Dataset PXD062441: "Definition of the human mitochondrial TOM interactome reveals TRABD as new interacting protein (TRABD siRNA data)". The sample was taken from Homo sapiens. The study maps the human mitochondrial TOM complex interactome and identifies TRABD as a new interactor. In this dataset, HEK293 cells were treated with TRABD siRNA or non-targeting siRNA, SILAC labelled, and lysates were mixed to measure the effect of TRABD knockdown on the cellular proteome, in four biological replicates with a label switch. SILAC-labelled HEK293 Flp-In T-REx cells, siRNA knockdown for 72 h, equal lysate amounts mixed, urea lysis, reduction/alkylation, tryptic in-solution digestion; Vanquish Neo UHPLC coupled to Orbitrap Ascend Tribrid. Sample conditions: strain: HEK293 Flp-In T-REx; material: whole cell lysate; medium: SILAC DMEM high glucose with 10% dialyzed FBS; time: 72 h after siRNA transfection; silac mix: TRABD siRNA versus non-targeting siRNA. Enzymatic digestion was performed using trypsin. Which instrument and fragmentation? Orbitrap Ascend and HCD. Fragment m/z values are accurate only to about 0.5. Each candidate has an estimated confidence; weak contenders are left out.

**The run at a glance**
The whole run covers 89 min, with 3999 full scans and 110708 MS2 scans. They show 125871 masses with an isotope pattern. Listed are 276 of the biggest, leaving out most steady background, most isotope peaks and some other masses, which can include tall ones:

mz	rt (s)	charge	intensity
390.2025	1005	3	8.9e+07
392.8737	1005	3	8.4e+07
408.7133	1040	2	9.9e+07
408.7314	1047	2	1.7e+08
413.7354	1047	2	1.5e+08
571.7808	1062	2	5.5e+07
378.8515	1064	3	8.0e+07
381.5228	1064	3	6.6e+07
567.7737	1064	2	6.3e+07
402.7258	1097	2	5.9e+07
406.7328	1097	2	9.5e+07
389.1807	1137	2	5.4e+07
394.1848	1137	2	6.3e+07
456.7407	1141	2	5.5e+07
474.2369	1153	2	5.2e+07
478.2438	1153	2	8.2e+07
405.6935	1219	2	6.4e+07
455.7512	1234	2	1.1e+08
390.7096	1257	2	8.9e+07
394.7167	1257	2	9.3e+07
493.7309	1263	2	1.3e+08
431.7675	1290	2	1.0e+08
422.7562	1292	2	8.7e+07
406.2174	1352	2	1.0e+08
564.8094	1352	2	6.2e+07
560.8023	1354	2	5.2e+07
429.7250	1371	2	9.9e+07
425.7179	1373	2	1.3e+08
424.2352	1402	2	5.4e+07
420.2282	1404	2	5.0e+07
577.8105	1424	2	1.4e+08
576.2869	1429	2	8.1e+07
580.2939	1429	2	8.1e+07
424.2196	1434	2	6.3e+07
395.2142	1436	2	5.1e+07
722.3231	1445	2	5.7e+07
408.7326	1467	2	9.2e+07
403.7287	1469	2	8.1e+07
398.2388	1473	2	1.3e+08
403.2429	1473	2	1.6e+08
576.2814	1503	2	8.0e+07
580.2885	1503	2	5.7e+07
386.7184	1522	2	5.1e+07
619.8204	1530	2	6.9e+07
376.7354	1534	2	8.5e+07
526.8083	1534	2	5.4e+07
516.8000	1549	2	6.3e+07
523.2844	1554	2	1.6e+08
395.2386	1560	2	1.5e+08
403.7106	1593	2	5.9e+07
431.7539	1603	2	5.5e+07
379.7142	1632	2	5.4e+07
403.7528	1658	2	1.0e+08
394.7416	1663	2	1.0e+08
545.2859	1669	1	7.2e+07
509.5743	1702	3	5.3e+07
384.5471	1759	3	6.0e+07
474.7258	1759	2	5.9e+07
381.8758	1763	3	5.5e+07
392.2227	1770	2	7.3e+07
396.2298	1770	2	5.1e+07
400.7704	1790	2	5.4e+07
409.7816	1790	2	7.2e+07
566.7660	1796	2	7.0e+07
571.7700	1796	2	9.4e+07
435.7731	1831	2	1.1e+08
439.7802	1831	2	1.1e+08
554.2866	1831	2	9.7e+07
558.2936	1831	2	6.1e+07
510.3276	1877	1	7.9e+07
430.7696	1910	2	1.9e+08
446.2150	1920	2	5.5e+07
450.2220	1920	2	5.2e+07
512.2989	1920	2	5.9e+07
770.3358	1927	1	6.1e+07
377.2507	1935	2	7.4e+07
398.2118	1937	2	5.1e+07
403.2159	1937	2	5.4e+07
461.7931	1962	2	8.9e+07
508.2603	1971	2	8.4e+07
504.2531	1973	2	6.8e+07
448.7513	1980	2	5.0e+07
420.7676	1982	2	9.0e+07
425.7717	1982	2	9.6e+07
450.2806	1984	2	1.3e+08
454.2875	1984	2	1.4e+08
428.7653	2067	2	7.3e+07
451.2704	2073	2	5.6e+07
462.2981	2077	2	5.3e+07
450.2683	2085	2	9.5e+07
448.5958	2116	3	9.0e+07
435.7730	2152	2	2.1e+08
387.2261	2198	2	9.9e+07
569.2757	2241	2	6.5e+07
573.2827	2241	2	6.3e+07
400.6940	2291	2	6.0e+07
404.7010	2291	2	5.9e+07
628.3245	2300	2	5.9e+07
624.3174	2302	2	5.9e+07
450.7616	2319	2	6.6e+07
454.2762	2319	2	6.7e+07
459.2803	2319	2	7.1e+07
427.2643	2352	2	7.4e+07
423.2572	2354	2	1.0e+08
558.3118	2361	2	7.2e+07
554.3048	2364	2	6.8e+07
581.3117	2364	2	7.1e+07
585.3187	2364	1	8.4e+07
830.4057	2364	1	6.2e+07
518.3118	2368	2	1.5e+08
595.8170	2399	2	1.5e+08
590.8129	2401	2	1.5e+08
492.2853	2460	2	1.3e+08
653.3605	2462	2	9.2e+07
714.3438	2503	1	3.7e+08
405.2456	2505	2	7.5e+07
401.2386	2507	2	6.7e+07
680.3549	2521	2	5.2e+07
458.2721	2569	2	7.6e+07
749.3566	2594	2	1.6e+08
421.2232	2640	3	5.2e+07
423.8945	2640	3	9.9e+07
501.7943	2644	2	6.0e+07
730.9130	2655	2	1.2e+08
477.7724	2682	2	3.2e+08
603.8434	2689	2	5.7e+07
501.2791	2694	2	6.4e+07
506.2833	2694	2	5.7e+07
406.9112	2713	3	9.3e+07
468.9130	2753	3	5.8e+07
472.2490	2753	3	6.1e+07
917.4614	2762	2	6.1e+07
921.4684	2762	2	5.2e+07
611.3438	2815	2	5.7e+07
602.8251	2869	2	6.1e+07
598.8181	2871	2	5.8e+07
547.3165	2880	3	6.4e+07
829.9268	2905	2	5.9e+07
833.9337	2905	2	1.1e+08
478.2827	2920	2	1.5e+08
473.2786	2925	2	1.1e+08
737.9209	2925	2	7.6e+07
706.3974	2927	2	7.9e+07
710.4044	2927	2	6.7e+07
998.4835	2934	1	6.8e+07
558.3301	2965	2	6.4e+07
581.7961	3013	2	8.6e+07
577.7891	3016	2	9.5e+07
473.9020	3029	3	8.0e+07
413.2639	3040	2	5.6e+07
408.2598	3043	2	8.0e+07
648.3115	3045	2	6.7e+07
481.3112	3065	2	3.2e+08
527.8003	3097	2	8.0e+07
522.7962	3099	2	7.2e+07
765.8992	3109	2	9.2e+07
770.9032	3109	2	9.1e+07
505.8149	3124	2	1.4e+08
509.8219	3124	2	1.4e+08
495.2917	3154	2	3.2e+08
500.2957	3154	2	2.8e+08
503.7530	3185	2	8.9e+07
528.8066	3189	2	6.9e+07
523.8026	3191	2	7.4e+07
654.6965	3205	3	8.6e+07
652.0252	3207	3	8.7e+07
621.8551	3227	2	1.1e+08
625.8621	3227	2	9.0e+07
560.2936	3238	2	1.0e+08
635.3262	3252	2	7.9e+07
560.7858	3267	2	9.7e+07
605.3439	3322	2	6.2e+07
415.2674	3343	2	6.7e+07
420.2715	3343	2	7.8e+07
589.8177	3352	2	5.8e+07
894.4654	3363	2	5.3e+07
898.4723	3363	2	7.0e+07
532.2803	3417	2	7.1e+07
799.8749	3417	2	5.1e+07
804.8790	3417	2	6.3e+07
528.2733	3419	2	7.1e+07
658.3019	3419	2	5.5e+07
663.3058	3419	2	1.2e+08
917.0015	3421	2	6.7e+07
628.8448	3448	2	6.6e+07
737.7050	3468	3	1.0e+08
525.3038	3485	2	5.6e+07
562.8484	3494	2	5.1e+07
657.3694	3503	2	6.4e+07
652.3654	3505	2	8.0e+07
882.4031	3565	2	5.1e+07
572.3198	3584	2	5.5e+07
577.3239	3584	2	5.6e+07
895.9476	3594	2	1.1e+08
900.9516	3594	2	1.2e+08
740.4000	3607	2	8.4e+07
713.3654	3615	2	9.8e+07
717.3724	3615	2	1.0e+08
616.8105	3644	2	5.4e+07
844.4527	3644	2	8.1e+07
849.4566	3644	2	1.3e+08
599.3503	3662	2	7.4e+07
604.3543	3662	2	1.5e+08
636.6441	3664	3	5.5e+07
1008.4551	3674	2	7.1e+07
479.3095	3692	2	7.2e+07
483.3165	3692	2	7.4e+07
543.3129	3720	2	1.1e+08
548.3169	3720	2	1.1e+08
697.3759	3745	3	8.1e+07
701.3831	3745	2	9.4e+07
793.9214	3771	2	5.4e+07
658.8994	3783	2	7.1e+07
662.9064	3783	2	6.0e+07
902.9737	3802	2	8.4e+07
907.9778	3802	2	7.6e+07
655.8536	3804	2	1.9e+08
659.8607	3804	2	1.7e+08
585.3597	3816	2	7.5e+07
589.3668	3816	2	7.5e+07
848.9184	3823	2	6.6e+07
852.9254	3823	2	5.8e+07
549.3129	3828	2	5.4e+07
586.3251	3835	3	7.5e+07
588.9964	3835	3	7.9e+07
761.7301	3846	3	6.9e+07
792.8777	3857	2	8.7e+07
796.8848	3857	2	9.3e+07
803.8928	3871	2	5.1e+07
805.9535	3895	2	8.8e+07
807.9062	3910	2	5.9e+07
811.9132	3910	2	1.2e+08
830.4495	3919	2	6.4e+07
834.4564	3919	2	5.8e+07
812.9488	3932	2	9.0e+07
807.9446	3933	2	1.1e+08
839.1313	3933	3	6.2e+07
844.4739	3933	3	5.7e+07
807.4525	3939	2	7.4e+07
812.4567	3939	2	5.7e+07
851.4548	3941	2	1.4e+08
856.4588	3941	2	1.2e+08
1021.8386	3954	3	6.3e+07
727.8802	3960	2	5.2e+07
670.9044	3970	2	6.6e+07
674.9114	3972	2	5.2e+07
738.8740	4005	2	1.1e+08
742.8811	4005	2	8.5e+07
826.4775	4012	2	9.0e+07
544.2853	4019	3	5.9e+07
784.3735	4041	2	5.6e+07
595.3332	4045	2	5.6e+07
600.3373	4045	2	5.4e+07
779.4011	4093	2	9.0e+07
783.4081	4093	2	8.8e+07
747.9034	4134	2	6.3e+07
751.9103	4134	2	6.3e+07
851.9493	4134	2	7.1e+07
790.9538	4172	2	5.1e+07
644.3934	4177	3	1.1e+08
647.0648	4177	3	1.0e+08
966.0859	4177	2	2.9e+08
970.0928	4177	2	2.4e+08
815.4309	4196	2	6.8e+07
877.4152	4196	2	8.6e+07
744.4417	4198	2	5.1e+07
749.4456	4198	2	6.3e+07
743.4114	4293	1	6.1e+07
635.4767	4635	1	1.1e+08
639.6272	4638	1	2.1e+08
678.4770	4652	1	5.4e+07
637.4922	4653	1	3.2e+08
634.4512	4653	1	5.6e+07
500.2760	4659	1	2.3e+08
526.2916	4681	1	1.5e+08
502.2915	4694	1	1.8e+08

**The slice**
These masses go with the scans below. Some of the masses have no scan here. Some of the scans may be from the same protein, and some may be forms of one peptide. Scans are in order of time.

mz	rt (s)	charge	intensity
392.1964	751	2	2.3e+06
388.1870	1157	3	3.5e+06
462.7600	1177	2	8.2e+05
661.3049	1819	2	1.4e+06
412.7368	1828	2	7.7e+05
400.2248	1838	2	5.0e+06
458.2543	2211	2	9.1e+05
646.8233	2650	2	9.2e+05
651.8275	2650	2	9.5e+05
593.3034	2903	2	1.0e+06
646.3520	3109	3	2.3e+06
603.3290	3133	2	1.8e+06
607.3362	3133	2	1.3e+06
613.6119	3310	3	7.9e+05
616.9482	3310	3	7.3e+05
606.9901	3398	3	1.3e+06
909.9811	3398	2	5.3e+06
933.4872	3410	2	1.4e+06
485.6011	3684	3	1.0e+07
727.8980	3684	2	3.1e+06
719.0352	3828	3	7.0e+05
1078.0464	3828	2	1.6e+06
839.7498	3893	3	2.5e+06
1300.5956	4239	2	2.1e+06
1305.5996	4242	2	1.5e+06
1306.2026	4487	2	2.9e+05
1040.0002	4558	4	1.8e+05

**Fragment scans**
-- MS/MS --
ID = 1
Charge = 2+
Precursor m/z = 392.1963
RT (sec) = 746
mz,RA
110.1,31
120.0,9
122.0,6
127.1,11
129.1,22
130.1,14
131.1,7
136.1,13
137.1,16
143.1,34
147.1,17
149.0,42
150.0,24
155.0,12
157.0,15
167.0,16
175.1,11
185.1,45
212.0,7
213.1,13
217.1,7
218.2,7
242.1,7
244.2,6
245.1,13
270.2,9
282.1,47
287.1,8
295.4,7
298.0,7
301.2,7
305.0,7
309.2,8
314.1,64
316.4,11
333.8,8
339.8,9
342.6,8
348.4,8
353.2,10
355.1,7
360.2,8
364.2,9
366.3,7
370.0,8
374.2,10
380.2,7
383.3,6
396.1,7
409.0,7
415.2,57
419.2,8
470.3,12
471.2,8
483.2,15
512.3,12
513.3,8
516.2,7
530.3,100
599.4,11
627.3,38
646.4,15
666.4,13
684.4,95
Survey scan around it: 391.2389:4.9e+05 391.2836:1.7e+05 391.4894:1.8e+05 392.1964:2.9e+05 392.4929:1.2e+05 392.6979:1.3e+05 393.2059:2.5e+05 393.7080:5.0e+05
Candidate sequences:
#1 VGPDTER(+10) (confidence 0.99)
Protein: Ubiquitin-like modifier-activating enzyme 1 (UBA1, P22314)
Matched peaks:
  129.1 a2
  157.0 b2
  185.1 y1
  314.1 y2 or y5^2
  383.3 precursor-H2O^2
  415.2 y3
  470.3 b5
  512.3 y4-H2O
  530.3 y4
  599.4 b6
  627.3 y5
  684.4 y6

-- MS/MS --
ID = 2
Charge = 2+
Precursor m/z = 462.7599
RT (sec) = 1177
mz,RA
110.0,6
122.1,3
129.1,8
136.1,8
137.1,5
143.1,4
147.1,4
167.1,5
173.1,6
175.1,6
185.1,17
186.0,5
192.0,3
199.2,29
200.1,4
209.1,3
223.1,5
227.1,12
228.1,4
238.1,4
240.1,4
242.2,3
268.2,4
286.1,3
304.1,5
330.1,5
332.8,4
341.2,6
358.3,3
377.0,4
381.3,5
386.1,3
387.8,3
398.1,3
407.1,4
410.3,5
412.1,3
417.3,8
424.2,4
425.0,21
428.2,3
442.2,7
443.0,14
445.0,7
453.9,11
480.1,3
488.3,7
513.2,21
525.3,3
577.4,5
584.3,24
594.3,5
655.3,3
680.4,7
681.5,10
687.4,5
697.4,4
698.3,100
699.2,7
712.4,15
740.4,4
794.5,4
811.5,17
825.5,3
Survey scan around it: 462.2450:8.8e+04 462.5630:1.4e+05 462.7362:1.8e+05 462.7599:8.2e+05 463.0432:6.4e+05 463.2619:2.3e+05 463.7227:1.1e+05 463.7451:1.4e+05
Candidate sequences:
#1 LLNAAQER(+10) (confidence 0.99)
Protein: DNA repair protein XRCC4 (XRCC4, Q13426)
Matched peaks:
  167.1 y1-H2O
  185.1 y1
  199.2 a2
  209.1 b2-H2O
  227.1 b2
  341.2 b3
  412.1 b4
  424.2 y3-H2O
  442.2 y3
  453.9 precursor-H2O^2
  513.2 y4
  584.3 y5
  594.3 b6-NH3
  680.4 y6-H2O
  698.3 y6
  699.2 y6 13C
  712.4 a7
  740.4 b7
  811.5 y7

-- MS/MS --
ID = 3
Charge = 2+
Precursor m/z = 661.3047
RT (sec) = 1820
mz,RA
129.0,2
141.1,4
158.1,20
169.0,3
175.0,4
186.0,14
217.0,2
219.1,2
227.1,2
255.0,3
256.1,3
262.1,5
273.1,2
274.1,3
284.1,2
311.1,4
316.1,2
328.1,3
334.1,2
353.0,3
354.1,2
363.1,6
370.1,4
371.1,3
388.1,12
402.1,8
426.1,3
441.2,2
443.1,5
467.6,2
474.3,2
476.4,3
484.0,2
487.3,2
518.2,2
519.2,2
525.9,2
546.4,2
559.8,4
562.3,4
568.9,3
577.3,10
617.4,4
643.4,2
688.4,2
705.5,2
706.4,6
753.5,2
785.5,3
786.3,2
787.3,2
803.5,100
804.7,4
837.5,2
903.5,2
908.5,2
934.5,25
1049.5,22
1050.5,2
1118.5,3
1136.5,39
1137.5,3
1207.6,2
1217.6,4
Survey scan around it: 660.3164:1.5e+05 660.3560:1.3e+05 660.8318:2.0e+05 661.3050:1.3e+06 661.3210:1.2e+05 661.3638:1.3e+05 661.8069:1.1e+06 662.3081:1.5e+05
Candidate sequences:
#1 NASDMPETITSR (confidence 0.99)
Protein: Signal peptide peptidase (HM13, Q8TCT9)
Matched peaks:
  158.1 a2 or y1-NH3
  169.0 b2-NH3
  175.0 y1
  186.0 b2
  255.0 b3-H2O
  256.1 b3-NH3
  262.1 y2
  273.1 b3
  363.1 y3
  370.1 b4-H2O
  388.1 b4
  402.1 y7^2
  476.4 y4
  519.2 b5
  559.8 y10-H2O^2
  568.9 y10^2
  577.3 y5
  688.4 y6-H2O
  706.4 y6
  785.5 y7-H2O
  803.5 y7
  934.5 y8
  1049.5 y9
  1050.5 y9 13C
  1118.5 y10-H2O
  1136.5 y10
  1137.5 y10 13C

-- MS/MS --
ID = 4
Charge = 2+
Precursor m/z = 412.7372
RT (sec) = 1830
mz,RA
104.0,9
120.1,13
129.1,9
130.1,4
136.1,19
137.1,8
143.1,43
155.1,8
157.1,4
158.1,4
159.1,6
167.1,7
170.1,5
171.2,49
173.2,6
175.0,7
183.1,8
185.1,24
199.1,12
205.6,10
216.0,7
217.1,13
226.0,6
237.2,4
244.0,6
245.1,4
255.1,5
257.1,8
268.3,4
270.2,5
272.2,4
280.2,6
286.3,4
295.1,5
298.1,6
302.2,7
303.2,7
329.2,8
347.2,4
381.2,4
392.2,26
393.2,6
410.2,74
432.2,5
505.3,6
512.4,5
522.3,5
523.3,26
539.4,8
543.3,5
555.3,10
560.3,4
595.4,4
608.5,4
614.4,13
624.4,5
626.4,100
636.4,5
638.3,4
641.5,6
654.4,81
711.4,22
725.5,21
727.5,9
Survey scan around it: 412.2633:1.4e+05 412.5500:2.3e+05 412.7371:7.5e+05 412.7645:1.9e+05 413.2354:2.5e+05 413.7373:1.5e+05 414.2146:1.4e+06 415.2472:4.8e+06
Candidate sequences:
#1 AVMLPGAR(+10) (confidence 0.99)
Protein: 5'-3' exoribonuclease 2 (XRN2, Q9H0D6)
Matched peaks:
  104.0 immonium M
  143.1 a2
  167.1 y1-H2O
  171.2 b2
  185.1 y1
  205.6 y4^2
  295.1 y3-H2O
  302.2 b3
  410.2 y4
  505.3 y5-H2O
  512.4 b5
  523.3 y5
  636.4 y6-H2O
  654.4 y6

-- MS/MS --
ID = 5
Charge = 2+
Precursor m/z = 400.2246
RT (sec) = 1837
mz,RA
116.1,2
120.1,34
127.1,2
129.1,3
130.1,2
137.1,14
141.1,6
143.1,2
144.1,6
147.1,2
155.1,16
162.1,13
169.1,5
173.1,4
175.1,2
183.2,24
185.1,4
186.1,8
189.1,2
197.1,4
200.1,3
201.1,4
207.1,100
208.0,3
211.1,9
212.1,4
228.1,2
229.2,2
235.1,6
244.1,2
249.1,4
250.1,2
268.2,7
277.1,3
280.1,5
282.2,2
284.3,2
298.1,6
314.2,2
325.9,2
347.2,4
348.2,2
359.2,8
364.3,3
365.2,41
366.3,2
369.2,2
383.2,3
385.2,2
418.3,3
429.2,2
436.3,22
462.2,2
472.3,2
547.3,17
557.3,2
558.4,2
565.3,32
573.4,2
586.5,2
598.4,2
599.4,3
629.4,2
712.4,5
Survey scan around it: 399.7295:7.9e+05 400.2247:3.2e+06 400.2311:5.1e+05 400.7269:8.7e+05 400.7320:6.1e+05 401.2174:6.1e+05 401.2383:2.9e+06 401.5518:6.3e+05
Candidate sequences:
#1 SFEAPIK(+8) (confidence 0.99)
Protein: Signal peptide peptidase (HM13, Q8TCT9)
Matched peaks:
  120.1 immonium F
  137.1 y1-H2O
  155.1 y1
  207.1 a2
  235.1 b2
  268.2 y2
  364.3 b3
  365.2 y3
  366.3 y3 13C
  418.3 y4-H2O
  436.3 y4
  547.3 y5-H2O
  565.3 y5
  712.4 y6

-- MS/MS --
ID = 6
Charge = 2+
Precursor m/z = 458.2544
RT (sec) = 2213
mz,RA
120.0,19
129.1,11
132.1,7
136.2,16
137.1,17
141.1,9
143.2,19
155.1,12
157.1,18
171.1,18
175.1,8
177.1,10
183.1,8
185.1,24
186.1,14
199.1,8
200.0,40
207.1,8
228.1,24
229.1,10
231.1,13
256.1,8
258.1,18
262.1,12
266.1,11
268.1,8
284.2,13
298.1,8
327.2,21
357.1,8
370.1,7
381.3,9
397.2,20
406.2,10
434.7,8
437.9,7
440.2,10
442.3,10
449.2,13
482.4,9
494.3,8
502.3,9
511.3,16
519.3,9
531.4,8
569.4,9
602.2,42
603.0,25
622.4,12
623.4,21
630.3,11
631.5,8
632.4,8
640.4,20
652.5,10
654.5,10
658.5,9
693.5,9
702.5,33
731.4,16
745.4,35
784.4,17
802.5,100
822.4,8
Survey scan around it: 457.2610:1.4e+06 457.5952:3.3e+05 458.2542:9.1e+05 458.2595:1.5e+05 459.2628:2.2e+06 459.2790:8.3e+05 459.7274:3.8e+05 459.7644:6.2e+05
Candidate sequences:
#1 LGSFNLEK(+8) (confidence 0.99)
Protein: DNA repair protein XRCC4 (XRCC4, Q13426)
Matched peaks:
  120.0 immonium F
  137.1 y1-H2O
  143.2 a2
  155.1 y1
  171.1 b2
  258.1 b3
  284.2 y2
  397.2 y3
  449.2 precursor-H2O^2
  494.3 y4-NH3
  511.3 y4
  519.3 b5
  632.4 b6
  658.5 y5
  745.4 y6
  784.4 y7-H2O
  802.5 y7

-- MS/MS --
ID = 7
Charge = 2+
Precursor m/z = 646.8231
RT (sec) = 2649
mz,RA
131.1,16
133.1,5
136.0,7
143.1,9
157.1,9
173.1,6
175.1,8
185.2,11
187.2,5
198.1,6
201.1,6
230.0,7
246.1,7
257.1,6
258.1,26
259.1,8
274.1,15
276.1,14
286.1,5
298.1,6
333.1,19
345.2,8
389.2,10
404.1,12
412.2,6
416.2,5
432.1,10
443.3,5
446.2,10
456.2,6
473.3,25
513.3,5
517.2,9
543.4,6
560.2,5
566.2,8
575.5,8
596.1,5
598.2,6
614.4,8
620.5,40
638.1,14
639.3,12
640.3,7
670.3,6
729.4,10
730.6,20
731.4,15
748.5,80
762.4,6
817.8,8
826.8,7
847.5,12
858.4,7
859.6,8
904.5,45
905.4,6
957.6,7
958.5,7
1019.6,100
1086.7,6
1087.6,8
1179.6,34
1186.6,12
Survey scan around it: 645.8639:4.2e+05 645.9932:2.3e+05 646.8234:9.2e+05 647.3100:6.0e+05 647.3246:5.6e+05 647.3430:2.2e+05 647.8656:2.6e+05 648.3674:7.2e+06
Candidate sequences:
#1 IC(cam)DGVQFGAGIR (confidence 0.99)
Protein: Sorting and assembly machinery component 50 homolog (SAMM50, Q9Y512)
Matched peaks:
  157.1 y1-H2O
  175.1 y1
  246.1 a2
  257.1 b2-NH3
  274.1 b2
  345.2 y3
  389.2 b3
  416.2 y4
  446.2 b4
  456.2 y5-NH3
  473.3 y5
  620.5 y6
  638.1 precursor-H2O^2
  748.5 y7
  847.5 y8
  904.5 y9
  905.4 y9 13C
  1019.6 y10
  1179.6 y11

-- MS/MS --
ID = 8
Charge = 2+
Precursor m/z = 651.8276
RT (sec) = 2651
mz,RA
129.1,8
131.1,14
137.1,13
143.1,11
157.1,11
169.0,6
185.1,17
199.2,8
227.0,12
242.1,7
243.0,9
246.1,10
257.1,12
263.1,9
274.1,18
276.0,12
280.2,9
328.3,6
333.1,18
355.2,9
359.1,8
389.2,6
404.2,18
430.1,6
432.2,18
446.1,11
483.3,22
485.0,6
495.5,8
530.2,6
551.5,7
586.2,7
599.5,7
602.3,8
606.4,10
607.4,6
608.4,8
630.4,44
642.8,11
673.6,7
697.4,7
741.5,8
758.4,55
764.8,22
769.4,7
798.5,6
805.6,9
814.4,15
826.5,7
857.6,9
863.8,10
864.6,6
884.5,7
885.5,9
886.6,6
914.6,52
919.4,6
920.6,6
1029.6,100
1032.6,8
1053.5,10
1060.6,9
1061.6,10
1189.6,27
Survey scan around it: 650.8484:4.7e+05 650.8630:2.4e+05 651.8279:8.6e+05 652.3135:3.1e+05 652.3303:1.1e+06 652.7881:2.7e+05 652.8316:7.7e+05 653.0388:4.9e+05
Compared with scan 7, this peptide measures about 10.01 Da heavier. Recurring here: that scan's b2, b3 and b4. Shifted by that mass: that scan's y1 to 185.1, y3 to 355.2, y5 to 483.3, y6 to 630.4, y7 to 758.4.
Candidate sequences:
#1 IC(cam)DGVQFGAGIR(+10) (confidence 0.99)
Protein: Sorting and assembly machinery component 50 homolog (SAMM50, Q9Y512)
Matched peaks:
  185.1 y1
  246.1 a2
  257.1 b2-NH3
  274.1 b2
  280.2 y2-H2O
  355.2 y3
  389.2 b3
  446.1 b4
  483.3 y5
  586.2 y11-H2O^2
  630.4 y6
  642.8 precursor-H2O^2
  741.5 y7-NH3
  758.4 y7
  857.6 y8
  914.6 y9
  1029.6 y10
  1189.6 y11

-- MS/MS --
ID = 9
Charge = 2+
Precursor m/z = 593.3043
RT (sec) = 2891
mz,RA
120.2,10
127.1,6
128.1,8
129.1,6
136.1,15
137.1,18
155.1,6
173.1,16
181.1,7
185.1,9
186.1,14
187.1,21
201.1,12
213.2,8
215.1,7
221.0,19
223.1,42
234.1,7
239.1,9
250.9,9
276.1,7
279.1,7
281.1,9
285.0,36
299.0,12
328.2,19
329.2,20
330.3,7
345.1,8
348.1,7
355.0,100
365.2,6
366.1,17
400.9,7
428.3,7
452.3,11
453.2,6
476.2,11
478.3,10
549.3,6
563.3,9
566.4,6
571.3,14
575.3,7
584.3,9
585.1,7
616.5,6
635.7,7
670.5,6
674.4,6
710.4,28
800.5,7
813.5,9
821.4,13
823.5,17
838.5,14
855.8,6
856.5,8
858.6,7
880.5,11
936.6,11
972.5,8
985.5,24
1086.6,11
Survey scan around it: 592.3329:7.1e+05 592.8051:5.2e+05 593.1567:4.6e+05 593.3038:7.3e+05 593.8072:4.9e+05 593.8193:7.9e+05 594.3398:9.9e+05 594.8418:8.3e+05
Candidate sequences:
#1 VTFQFSYGTK(+8) (confidence 0.99)
Protein: Sorting and assembly machinery component 50 homolog (SAMM50, Q9Y512)
Matched peaks:
  120.2 immonium F
  136.1 immonium Y
  137.1 y1-H2O
  155.1 y1
  173.1 a2
  201.1 b2
  239.1 y2-NH3
  348.1 b3
  476.2 y4 or b4
  563.3 y5
  584.3 precursor-H2O^2
  710.4 y6 or b6
  821.4 y7-NH3
  838.5 y7
  856.5 b7-NH3
  985.5 y8
  1086.6 y9

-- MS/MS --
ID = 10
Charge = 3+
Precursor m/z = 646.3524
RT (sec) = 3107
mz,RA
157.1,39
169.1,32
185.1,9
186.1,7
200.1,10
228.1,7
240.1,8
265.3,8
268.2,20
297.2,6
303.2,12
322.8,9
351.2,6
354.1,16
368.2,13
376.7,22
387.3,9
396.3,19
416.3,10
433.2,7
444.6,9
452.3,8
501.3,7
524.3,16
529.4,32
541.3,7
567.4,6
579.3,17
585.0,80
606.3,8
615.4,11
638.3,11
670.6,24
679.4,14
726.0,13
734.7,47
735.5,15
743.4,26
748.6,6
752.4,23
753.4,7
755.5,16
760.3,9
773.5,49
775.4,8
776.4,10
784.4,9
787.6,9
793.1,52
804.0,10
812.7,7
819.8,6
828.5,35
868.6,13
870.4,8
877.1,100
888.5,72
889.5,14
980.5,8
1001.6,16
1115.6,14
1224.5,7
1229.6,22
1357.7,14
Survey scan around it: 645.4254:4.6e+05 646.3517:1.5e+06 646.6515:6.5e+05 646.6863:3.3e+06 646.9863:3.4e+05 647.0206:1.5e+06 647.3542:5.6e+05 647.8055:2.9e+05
Candidate sequences:
#1 ALPAVQQNNLDEDLIRK (confidence 0.99)
Protein: Ubiquitin-like modifier-activating enzyme 1 (UBA1, P22314)
Matched peaks:
  157.1 a2
  185.1 b2
  303.2 y2
  322.8 y5^2
  387.3 y6^2
  416.3 y3
  452.3 b5
  501.3 y8^2
  529.4 y4
  585.0 y15^3
  606.3 y10-H2O^2
  615.4 y10^2
  638.3 b12-H2O^2
  670.6 y11-H2O^2
  679.4 y11^2
  743.4 y12^2
  752.4 b14-H2O^2
  755.5 y6-H2O
  773.5 y6
  793.1 y13^2
  828.5 y14^2
  870.4 y7-H2O
  877.1 y15^2
  888.5 y7
  889.5 y7 13C
  1001.6 y8
  1115.6 y9
  1229.6 y10
  1357.7 y11

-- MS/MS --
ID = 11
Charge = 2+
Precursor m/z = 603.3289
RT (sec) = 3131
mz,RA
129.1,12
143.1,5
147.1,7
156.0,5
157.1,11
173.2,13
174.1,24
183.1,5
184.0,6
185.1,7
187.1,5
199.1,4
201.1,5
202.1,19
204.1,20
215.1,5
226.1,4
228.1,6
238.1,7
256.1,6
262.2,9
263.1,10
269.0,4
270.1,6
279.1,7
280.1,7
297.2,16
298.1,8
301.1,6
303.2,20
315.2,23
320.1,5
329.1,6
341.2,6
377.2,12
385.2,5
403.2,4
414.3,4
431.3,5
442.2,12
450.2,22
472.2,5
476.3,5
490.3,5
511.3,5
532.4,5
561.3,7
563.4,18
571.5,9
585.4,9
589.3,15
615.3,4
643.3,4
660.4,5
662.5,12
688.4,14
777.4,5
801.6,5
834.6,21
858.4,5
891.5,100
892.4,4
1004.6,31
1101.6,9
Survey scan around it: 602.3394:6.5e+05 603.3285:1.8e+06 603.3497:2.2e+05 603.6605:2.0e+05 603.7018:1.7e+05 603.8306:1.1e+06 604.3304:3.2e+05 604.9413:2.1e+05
Candidate sequences:
#1 NSLGGDVLFVGK (confidence 0.99)
Protein: 5'-3' exoribonuclease 2 (XRN2, Q9H0D6)
Matched peaks:
  129.1 y1-H2O
  147.1 y1
  174.1 a2
  184.0 b2-H2O
  185.1 b2-NH3
  187.1 y2-NH3
  202.1 b2
  204.1 y2
  297.2 b3-H2O
  303.2 y3
  315.2 b3
  450.2 y4
  563.4 y5
  615.3 a7
  643.3 b7
  662.5 y6
  777.4 y7
  834.6 y8
  891.5 y9
  892.4 y9 13C
  1004.6 y10

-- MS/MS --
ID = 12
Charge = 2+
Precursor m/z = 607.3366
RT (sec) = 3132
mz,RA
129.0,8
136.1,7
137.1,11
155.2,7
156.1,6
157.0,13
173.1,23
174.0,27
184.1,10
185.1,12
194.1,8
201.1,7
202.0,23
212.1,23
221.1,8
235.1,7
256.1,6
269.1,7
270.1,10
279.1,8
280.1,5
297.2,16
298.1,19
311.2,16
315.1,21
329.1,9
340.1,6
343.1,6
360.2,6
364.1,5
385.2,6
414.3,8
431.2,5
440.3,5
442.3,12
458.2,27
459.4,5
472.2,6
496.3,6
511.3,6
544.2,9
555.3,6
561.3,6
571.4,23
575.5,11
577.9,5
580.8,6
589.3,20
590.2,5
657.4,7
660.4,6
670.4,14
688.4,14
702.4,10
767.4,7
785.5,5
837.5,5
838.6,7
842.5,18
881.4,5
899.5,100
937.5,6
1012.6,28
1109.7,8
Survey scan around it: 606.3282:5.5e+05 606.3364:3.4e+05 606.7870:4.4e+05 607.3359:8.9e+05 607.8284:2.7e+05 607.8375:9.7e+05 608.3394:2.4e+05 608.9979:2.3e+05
Against scan 11, the neutral mass is about 8.02 Da heavier. Shared peaks include that scan's b2 and b3. Shifted by that mass: scan 11's y1 to 155.2, y2 to 212.1, y3 to 311.2, y4 to 458.2, y5 to 571.4.
Candidate sequences:
#1 NSLGGDVLFVGK(+8) (confidence 0.99)
Protein: 5'-3' exoribonuclease 2 (XRN2, Q9H0D6)
Matched peaks:
  137.1 y1-H2O
  155.2 y1
  174.0 a2
  184.1 b2-H2O
  185.1 b2-NH3
  194.1 y2-H2O
  202.0 b2
  212.1 y2
  297.2 b3-H2O
  298.1 b3-NH3
  311.2 y3
  315.1 b3
  440.3 y4-H2O
  458.2 y4
  544.2 b6
  571.4 y5
  670.4 y6
  767.4 y7-H2O
  785.5 y7
  842.5 y8
  881.4 y9-H2O
  899.5 y9
  1012.6 y10

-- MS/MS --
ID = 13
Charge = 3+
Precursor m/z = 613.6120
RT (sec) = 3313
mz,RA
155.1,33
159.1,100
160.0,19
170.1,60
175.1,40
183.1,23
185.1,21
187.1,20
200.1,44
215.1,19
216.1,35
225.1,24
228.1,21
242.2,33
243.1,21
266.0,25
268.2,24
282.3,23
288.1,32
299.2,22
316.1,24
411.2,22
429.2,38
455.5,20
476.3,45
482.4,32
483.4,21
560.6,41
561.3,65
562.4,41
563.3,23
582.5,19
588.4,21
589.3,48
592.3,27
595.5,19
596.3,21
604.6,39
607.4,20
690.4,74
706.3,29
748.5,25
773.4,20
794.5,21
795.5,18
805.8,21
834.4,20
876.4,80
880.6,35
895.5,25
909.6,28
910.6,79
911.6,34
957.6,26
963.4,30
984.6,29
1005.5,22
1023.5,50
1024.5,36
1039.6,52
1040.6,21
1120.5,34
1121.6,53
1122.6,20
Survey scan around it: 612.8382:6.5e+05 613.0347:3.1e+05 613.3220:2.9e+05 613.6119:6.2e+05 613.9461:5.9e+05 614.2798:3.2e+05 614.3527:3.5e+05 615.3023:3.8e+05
Candidate sequences:
#1 HQYYNQEWTLWDR (confidence 0.99)
Protein: Ubiquitin-like modifier-activating enzyme 1 (UBA1, P22314)
Matched peaks:
  159.1 immonium W
  175.1 y1
  215.1 b3^2
  266.0 b2
  411.2 b3-H2O
  429.2 b3
  476.3 y3
  482.4 b7^2
  589.3 y4
  592.3 b4
  690.4 y5
  706.3 b5
  834.4 b6
  876.4 y6
  963.4 b7
  1005.5 y7

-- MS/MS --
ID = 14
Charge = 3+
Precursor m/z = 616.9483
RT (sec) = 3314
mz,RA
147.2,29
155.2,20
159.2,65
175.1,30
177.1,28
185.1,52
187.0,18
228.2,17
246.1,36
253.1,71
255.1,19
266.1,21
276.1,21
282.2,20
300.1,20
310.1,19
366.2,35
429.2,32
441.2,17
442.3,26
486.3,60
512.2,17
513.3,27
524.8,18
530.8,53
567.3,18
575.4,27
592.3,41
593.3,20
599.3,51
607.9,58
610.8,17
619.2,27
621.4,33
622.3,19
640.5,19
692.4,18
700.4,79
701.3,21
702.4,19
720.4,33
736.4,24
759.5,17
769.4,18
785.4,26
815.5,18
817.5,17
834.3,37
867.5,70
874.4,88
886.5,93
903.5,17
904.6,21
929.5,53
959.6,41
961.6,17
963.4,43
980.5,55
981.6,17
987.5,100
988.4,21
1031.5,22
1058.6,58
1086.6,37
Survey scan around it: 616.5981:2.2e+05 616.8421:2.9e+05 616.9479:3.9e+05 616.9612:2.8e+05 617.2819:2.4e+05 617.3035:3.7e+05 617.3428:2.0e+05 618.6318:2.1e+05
Against scan 13, the neutral mass is about 10.01 Da heavier. Recurring here: scan 13's b2, b3, b4, b6 and b7. Moved by the same mass: that scan's y1 to 185.1, y3 to 486.3, y4 to 599.3, y5 to 700.4, y6 to 886.5.
Candidate sequences:
#1 HQYYNQEWTLWDR(+10) (confidence 0.98)
Protein: Ubiquitin-like modifier-activating enzyme 1 (UBA1, P22314)
Matched peaks:
  159.2 immonium W
  185.1 y1
  266.1 b2
  282.2 y2-H2O
  300.1 y2
  429.2 b3
  486.3 y3
  575.4 b8^2
  592.3 b4
  593.3 b4 13C
  599.3 y4
  700.4 y5
  701.3 y5 13C
  834.3 b6
  886.5 y6
  963.4 b7

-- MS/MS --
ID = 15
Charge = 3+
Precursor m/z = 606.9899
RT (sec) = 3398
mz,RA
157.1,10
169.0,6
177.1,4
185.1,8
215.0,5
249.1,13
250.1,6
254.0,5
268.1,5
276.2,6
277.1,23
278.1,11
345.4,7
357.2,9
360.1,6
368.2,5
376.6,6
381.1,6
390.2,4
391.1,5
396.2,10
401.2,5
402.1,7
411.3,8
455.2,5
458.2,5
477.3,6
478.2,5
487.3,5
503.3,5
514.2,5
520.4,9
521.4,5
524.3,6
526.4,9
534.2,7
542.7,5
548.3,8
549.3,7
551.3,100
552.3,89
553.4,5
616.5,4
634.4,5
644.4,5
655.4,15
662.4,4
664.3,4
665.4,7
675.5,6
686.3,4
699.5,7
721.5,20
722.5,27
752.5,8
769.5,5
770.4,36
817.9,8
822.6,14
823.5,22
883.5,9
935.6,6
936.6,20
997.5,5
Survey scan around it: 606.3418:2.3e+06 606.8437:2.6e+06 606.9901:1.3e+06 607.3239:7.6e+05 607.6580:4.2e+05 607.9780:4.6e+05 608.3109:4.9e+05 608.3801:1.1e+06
Against scan 10, the neutral mass is about 118.09 Da lighter. Moved by the same mass: scan 10's y4 to 411.3 (y3 here), y6 to 655.4 (y5 here), y7 to 770.4 (y6 here), y8 to 883.5 (y7 here), y9 to 997.5 (y8 here).
Candidate sequences:
#1 ALPAVQQNNLDEDLIR(+10) (confidence 0.99)
Protein: Ubiquitin-like modifier-activating enzyme 1 (UBA1, P22314)
Matched peaks:
  157.1 a2
  185.1 y1 or b2
  411.3 y3
  526.4 y4
  655.4 y5
  752.5 b14-H2O^2 or y6-H2O
  769.5 y13^2
  770.4 y6
  822.6 b8
  883.5 y7
  936.6 b9
  997.5 y8

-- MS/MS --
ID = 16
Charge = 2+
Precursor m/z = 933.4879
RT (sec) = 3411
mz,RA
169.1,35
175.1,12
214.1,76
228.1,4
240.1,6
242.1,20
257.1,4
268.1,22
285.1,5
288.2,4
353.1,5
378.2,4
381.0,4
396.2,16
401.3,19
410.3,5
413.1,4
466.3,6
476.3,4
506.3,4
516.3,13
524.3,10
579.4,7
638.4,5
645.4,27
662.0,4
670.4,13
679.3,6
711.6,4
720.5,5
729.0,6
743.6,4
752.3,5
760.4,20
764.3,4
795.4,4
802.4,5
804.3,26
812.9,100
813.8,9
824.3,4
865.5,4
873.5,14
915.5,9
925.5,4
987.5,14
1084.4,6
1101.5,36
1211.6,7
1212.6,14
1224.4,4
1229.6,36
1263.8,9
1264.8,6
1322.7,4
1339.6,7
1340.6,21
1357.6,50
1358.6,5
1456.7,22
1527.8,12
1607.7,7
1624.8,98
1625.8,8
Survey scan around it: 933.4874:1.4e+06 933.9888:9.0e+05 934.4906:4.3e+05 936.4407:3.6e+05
Candidate sequences:
#1 (cam)-ALPAVQQNNLDEDLIR (confidence 0.55)
Protein: Ubiquitin-like modifier-activating enzyme 1 (UBA1, P22314), if the peptide is right
Matched peaks:
  175.1 y1
  214.1 a2
  242.1 b2
  288.2 y2
  401.3 y3
  410.3 b4
  516.3 y4
  645.4 y5
  670.4 y11-H2O^2
  679.3 y11^2
  729.0 y12^2
  760.4 y6
  764.3 y13^2
  812.9 y14^2
  873.5 y7
  987.5 y8
  1084.4 y9-NH3
  1101.5 y9
  1211.6 y10-H2O
  1212.6 y10-NH3
  1229.6 y10
  1322.7 a12
  1339.6 y11-H2O
  1340.6 y11-NH3
  1357.6 y11
  1358.6 y11 13C
  1456.7 y12
  1527.8 y13
  1607.7 y14-NH3
  1624.8 y14
  1625.8 y14 13C

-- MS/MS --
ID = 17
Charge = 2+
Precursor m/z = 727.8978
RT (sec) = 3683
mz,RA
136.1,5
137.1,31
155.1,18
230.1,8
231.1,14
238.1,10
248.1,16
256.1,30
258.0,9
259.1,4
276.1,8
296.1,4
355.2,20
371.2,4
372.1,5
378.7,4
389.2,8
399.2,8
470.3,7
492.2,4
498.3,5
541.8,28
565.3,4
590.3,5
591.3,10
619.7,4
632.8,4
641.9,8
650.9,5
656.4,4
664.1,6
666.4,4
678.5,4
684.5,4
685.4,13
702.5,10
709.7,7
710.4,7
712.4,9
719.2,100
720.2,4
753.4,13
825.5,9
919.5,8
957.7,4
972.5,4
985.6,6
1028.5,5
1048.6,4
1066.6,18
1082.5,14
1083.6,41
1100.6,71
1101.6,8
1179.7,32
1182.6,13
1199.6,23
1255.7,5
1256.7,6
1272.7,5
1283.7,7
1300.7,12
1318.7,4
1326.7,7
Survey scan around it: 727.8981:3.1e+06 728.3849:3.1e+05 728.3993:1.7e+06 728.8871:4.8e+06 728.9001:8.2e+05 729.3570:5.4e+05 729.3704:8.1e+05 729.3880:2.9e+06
Candidate sequences:
#1 QFLFR(+10)PWDVTK(+8) (confidence 0.99)
Protein: Ubiquitin-like modifier-activating enzyme 1 (UBA1, P22314)
Matched peaks:
  137.1 y1-H2O
  155.1 y1
  238.1 y2-H2O
  248.1 a2
  256.1 y2
  258.0 b2-H2O
  276.1 b2
  355.2 y3
  371.2 b3-H2O
  372.1 b3-NH3
  389.2 b3
  470.3 y4
  590.3 y9^2
  656.4 y5
  664.1 y10^2
  684.5 b5-H2O
  685.4 b5-NH3
  702.5 b5
  719.2 precursor-H2O^2
  753.4 y6
  919.5 y7
  985.6 b7
  1048.6 y8-H2O
  1066.6 y8
  1082.5 b8-H2O
  1083.6 b8-NH3
  1100.6 b8
  1101.6 b8 13C
  1179.7 y9
  1182.6 b9-NH3
  1199.6 b9
  1272.7 a10
  1283.7 b10-NH3
  1300.7 b10
  1326.7 y10

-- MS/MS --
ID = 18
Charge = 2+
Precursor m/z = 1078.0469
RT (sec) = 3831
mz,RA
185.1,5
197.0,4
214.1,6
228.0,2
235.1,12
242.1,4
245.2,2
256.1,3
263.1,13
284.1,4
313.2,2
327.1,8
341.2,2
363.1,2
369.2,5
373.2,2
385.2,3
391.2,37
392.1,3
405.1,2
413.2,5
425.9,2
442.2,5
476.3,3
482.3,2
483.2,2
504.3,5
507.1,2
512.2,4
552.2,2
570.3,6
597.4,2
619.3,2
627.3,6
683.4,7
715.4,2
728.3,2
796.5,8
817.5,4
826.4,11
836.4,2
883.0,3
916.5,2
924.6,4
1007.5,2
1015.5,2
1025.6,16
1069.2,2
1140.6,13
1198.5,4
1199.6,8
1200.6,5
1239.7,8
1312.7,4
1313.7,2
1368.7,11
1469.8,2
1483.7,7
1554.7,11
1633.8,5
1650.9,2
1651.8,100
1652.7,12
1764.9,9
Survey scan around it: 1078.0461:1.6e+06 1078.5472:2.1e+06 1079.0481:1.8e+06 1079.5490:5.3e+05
Candidate sequences:
#1 YVQLPADEVDTQLLQDAAR(+10) (confidence 0.99)
Protein: U6 snRNA-associated Sm-like protein LSm2 (LSM2, Q9Y333)
Matched peaks:
  185.1 y1
  235.1 a2
  245.2 b2-H2O
  256.1 y2
  263.1 b2
  327.1 y3
  363.1 a3
  373.2 b3-H2O
  391.2 b3
  392.1 b3 13C
  442.2 y4
  476.3 a4
  504.3 b4
  570.3 y5
  683.4 y6
  796.5 y7
  817.5 y15-H2O^2
  826.4 y15^2
  883.0 y16^2
  916.5 b8
  924.6 y8
  1015.5 b9
  1025.6 y9
  1140.6 y10
  1239.7 y11
  1368.7 y12
  1483.7 y13
  1554.7 y14
  1633.8 y15-H2O
  1651.8 y15
  1652.7 y15 13C
  1764.9 y16

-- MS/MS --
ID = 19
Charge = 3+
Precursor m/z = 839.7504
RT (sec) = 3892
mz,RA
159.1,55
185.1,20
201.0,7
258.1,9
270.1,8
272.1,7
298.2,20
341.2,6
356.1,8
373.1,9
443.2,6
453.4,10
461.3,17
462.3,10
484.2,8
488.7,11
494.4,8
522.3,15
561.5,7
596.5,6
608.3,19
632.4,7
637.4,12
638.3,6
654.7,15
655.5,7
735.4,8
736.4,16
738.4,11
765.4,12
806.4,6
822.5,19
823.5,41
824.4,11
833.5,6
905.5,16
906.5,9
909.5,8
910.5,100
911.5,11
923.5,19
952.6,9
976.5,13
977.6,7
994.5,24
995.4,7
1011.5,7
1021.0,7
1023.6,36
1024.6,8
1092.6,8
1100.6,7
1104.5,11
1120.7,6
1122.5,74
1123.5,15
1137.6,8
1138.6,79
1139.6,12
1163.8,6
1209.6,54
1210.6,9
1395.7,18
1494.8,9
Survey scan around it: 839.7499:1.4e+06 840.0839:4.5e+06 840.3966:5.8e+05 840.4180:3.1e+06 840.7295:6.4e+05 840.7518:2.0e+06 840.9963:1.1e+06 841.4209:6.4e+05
Candidate sequences:
#1 AVTLHDQGTAQWADLSSQFYLR(+10) (confidence 0.99)
Protein: Ubiquitin-like modifier-activating enzyme 1 (UBA1, P22314)
Matched peaks:
  159.1 immonium W
  185.1 y1
  272.1 b3
  298.2 y2
  443.2 y3-H2O
  461.3 y3
  522.3 b5
  608.3 y4
  637.4 b6
  638.3 b6 13C
  654.7 b12^2
  736.4 y5
  765.4 b7
  806.4 y6-NH3
  822.5 b8
  823.5 y6
  824.4 y6 13C
  905.5 b9-H2O
  910.5 y7
  911.5 y7 13C
  923.5 b9
  976.5 b10-H2O
  994.5 b10
  995.4 b10 13C
  1023.6 y8
  1024.6 y8 13C
  1120.7 y9-H2O
  1122.5 b11
  1138.6 y9
  1139.6 y9 13C
  1209.6 y10
  1210.6 y10 13C
  1395.7 y11
  1494.8 b14

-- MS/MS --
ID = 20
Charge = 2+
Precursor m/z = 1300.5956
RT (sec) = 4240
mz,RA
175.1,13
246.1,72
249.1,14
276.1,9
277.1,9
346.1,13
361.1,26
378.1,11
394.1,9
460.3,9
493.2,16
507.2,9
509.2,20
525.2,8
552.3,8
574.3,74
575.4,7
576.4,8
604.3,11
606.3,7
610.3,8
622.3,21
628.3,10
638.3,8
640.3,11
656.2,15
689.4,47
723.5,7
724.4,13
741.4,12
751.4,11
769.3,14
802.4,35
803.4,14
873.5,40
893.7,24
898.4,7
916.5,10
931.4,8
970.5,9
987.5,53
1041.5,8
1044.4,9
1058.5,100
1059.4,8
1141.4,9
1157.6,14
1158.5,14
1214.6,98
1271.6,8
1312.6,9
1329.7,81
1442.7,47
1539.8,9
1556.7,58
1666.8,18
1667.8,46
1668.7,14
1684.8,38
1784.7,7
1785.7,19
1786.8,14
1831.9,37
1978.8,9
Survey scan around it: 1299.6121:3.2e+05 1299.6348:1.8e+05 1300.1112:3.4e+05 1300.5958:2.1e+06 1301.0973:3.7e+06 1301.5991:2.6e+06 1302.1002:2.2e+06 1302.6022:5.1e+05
Candidate sequences:
#1 IYDDDFFQNLDGVANALDNVDAR (confidence 0.99)
Protein: Ubiquitin-like modifier-activating enzyme 1 (UBA1, P22314)
Matched peaks:
  175.1 y1
  246.1 y2
  249.1 a2
  277.1 b2
  361.1 y3
  460.3 y4
  507.2 b4
  574.3 y5
  575.4 y5 13C
  604.3 b5-H2O
  622.3 b5
  689.4 y6
  741.4 a6
  751.4 b6-H2O
  769.3 b6
  802.4 y7
  803.4 y7 13C
  873.5 y8
  898.4 b7-H2O
  916.5 b7 or y17^2
  970.5 y9-NH3
  987.5 y9
  1041.5 y10-NH3
  1044.4 b8
  1058.5 y10
  1059.4 y10 13C
  1141.4 b9-NH3
  1157.6 y11
  1158.5 b9
  1214.6 y12
  1271.6 b10
  1312.6 y13-NH3
  1329.7 y13
  1442.7 y14
  1539.8 y15-NH3
  1556.7 y15
  1666.8 y16-H2O
  1667.8 y16-NH3
  1668.7 y16-NH3 13C
  1684.8 y16
  1831.9 y17
  1978.8 y18

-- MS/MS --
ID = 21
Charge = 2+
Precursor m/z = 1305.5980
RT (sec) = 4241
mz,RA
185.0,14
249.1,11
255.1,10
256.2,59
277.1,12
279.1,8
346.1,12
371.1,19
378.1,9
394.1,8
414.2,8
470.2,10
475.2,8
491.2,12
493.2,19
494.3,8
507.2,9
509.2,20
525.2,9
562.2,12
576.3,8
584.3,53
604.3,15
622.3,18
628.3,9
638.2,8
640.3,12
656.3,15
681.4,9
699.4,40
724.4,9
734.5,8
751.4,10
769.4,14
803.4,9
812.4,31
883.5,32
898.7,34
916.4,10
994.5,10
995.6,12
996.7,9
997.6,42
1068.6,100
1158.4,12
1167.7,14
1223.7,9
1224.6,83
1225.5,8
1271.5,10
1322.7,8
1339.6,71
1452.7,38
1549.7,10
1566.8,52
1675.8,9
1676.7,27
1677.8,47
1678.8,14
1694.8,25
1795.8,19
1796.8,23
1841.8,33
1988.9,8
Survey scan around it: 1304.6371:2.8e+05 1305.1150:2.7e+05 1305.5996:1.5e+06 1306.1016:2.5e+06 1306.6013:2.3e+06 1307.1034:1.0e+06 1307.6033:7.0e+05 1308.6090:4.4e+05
Compared with scan 20, this peptide measures about 10.00 Da heavier. Shared peaks include scan 20's b2, b4, b5, b6, b9 and b10. Moved by the same mass: scan 20's y1 to 185.0, y2 to 256.2, y3 to 371.1, y4 to 470.2, y5 to 584.3.
Candidate sequences:
#1 IYDDDFFQNLDGVANALDNVDAR(+10) (confidence 0.99)
Protein: Ubiquitin-like modifier-activating enzyme 1 (UBA1, P22314)
Matched peaks:
  185.0 y1
  249.1 a2
  256.2 y2
  277.1 b2
  371.1 y3
  470.2 y4
  507.2 b4
  584.3 y5
  604.3 b5-H2O
  622.3 b5
  681.4 y6-H2O
  699.4 y6
  751.4 b6-H2O
  769.4 b6
  812.4 y7
  883.5 y8
  916.4 b7
  997.6 y9
  1068.6 y10
  1158.4 b9
  1167.7 y11
  1224.6 y12
  1225.5 y12 13C
  1271.5 b10
  1322.7 y13-NH3
  1339.6 y13
  1452.7 y14
  1549.7 y15-NH3
  1566.8 y15
  1676.7 y16-H2O
  1677.8 y16-NH3
  1678.8 y16-NH3 13C
  1694.8 y16
  1841.8 y17
  1988.9 y18

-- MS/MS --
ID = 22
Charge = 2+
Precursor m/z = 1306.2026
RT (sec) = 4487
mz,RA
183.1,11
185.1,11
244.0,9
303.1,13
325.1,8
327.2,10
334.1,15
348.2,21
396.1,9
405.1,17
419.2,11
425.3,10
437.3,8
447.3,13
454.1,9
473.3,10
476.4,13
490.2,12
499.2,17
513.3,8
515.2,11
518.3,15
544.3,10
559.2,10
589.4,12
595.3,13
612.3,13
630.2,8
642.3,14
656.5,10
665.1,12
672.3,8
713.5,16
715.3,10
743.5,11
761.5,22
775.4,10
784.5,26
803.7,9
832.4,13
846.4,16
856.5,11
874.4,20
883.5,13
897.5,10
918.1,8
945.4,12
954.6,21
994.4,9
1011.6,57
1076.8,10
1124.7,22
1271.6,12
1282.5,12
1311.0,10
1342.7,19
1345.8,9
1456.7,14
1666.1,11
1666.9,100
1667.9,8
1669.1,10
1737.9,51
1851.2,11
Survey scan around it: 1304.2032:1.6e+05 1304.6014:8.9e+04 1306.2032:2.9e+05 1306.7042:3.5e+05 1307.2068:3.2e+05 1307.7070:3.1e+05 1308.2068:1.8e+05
Candidate sequences:
#1 LAYVAAGDLAPINAFIGGLAAQEVMK(+8) (confidence 0.99)
Protein: Ubiquitin-like modifier-activating enzyme 1 (UBA1, P22314)
Matched peaks:
  185.1 b2
  348.2 b3
  419.2 a4
  447.3 b4
  490.2 a5
  518.3 b5
  589.4 b6
  642.3 y5
  713.5 y6
  743.5 b8-H2O
  761.5 b8
  784.5 y7
  846.4 a9
  856.5 b9-H2O
  874.4 b9
  897.5 y8
  945.4 b10
  954.6 y9
  994.4 y10-NH3
  1011.6 y10
  1124.7 y11
  1271.6 y12
  1342.7 y13
  1456.7 y14
  1666.9 y16
  1667.9 y16 13C
  1737.9 y17
  1851.2 y18

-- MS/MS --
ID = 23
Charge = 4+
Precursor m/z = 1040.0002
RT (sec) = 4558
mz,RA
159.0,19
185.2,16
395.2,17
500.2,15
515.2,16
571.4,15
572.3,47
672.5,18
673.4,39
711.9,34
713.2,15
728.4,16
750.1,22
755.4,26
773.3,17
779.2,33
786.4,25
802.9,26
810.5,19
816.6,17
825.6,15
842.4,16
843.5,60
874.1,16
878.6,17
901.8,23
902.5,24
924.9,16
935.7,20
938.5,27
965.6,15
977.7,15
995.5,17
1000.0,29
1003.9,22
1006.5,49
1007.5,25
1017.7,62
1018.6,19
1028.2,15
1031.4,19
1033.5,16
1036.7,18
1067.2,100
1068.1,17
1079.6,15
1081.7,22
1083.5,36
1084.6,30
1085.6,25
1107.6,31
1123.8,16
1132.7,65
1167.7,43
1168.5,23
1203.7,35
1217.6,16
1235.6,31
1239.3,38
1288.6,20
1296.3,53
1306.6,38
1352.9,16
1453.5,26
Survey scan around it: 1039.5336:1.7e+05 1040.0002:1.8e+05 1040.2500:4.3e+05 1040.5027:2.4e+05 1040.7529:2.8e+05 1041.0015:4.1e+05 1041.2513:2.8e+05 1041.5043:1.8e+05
Candidate sequences:
#1 C(cam)PHPLTFDVNNPLHLDYVMAAANLFAQTYGLTGSQDR(+10) (confidence 0.99)
Protein: Ubiquitin-like modifier-activating enzyme 1 (UBA1, P22314)
Matched peaks:
  185.2 y1
  395.2 b3
  515.2 y4
  572.3 y5
  673.4 y6
  711.9 b18^3
  755.4 b19^3
  779.2 b20^3
  786.4 y7
  802.9 b21^3
  843.5 y8
  878.6 b15^2
  938.5 y18-H2O^2
  1006.5 y9
  1007.5 y9 13C
  1017.7 b17^2 or b27^3
  1067.2 b18^2
  1107.6 y10
  1123.8 b19-H2O^2
  1132.7 b19^2
  1203.7 b21^2
  1217.6 y11-H2O
  1235.6 y11
  1239.3 b22^2
  1288.6 y12-H2O
  1296.3 b23^2
  1306.6 y12
  1352.9 b24^2

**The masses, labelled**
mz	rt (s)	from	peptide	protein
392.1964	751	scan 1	VGPDTER(+10)	UBA1
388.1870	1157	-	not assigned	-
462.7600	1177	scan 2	LLNAAQER(+10)	XRCC4
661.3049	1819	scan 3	NASDMPETITSR	HM13
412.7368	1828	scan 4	AVMLPGAR(+10)	XRN2
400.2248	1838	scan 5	SFEAPIK(+8)	HM13
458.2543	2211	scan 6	LGSFNLEK(+8)	XRCC4
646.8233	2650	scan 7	IC(cam)DGVQFGAGIR	SAMM50
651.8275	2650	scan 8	IC(cam)DGVQFGAGIR(+10)	SAMM50
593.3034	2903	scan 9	VTFQFSYGTK(+8)	SAMM50
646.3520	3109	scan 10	ALPAVQQNNLDEDLIRK	UBA1
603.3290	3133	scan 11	NSLGGDVLFVGK	XRN2
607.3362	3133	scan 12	NSLGGDVLFVGK(+8)	XRN2
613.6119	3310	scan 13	HQYYNQEWTLWDR	UBA1
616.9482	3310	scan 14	HQYYNQEWTLWDR(+10)	UBA1
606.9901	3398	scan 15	ALPAVQQNNLDEDLIR(+10)	UBA1
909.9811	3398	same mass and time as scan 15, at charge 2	ALPAVQQNNLDEDLIR(+10)	UBA1
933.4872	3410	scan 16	(cam)-ALPAVQQNNLDEDLIR (uncertain)	UBA1, if the peptide is right
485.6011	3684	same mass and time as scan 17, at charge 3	QFLFR(+10)PWDVTK(+8)	UBA1
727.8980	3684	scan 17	QFLFR(+10)PWDVTK(+8)	UBA1
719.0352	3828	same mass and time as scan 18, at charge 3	YVQLPADEVDTQLLQDAAR(+10)	LSM2
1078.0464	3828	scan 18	YVQLPADEVDTQLLQDAAR(+10)	LSM2
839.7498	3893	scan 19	AVTLHDQGTAQWADLSSQFYLR(+10)	UBA1
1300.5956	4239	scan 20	IYDDDFFQNLDGVANALDNVDAR	UBA1
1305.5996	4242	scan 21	IYDDDFFQNLDGVANALDNVDAR(+10)	UBA1
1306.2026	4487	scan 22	LAYVAAGDLAPINAFIGGLAAQEVMK(+8)	UBA1
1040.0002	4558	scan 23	C(cam)PHPLTFDVNNPLHLDYVMAAANLFAQTYGLTGSQDR(+10)	UBA1

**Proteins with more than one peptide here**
- Scans 1, 10, 13, 14, 15, 17, 19, 20, 21, 22 and 23: 9 peptides of Ubiquitin-like modifier-activating enzyme 1 (UBA1, P22314). These scans cover residues 98-119, 369-411, 516-526, 552-581, 748-784 and 945-957 of its 1058 residues. Scan 16 may belong here too.
- Scans 2 and 6: 2 peptides of DNA repair protein XRCC4 (XRCC4, Q13426). These scans cover residues 108-115 and 198-205 of its 336 residues.
- Scans 3 and 5: 2 peptides of Signal peptide peptidase (HM13, Q8TCT9). These scans cover residues 62-73 and 235-241 of its 377 residues.
- Scans 4, 11 and 12: 2 peptides of 5'-3' exoribonuclease 2 (XRN2, Q9H0D6). These scans cover residues 677-688 and 768-775 of its 950 residues.
- Scans 7, 8 and 9: 2 peptides of Sorting and assembly machinery component 50 homolog (SAMM50, Q9Y512). These scans cover residues 159-168 and 456-467 of its 469 residues.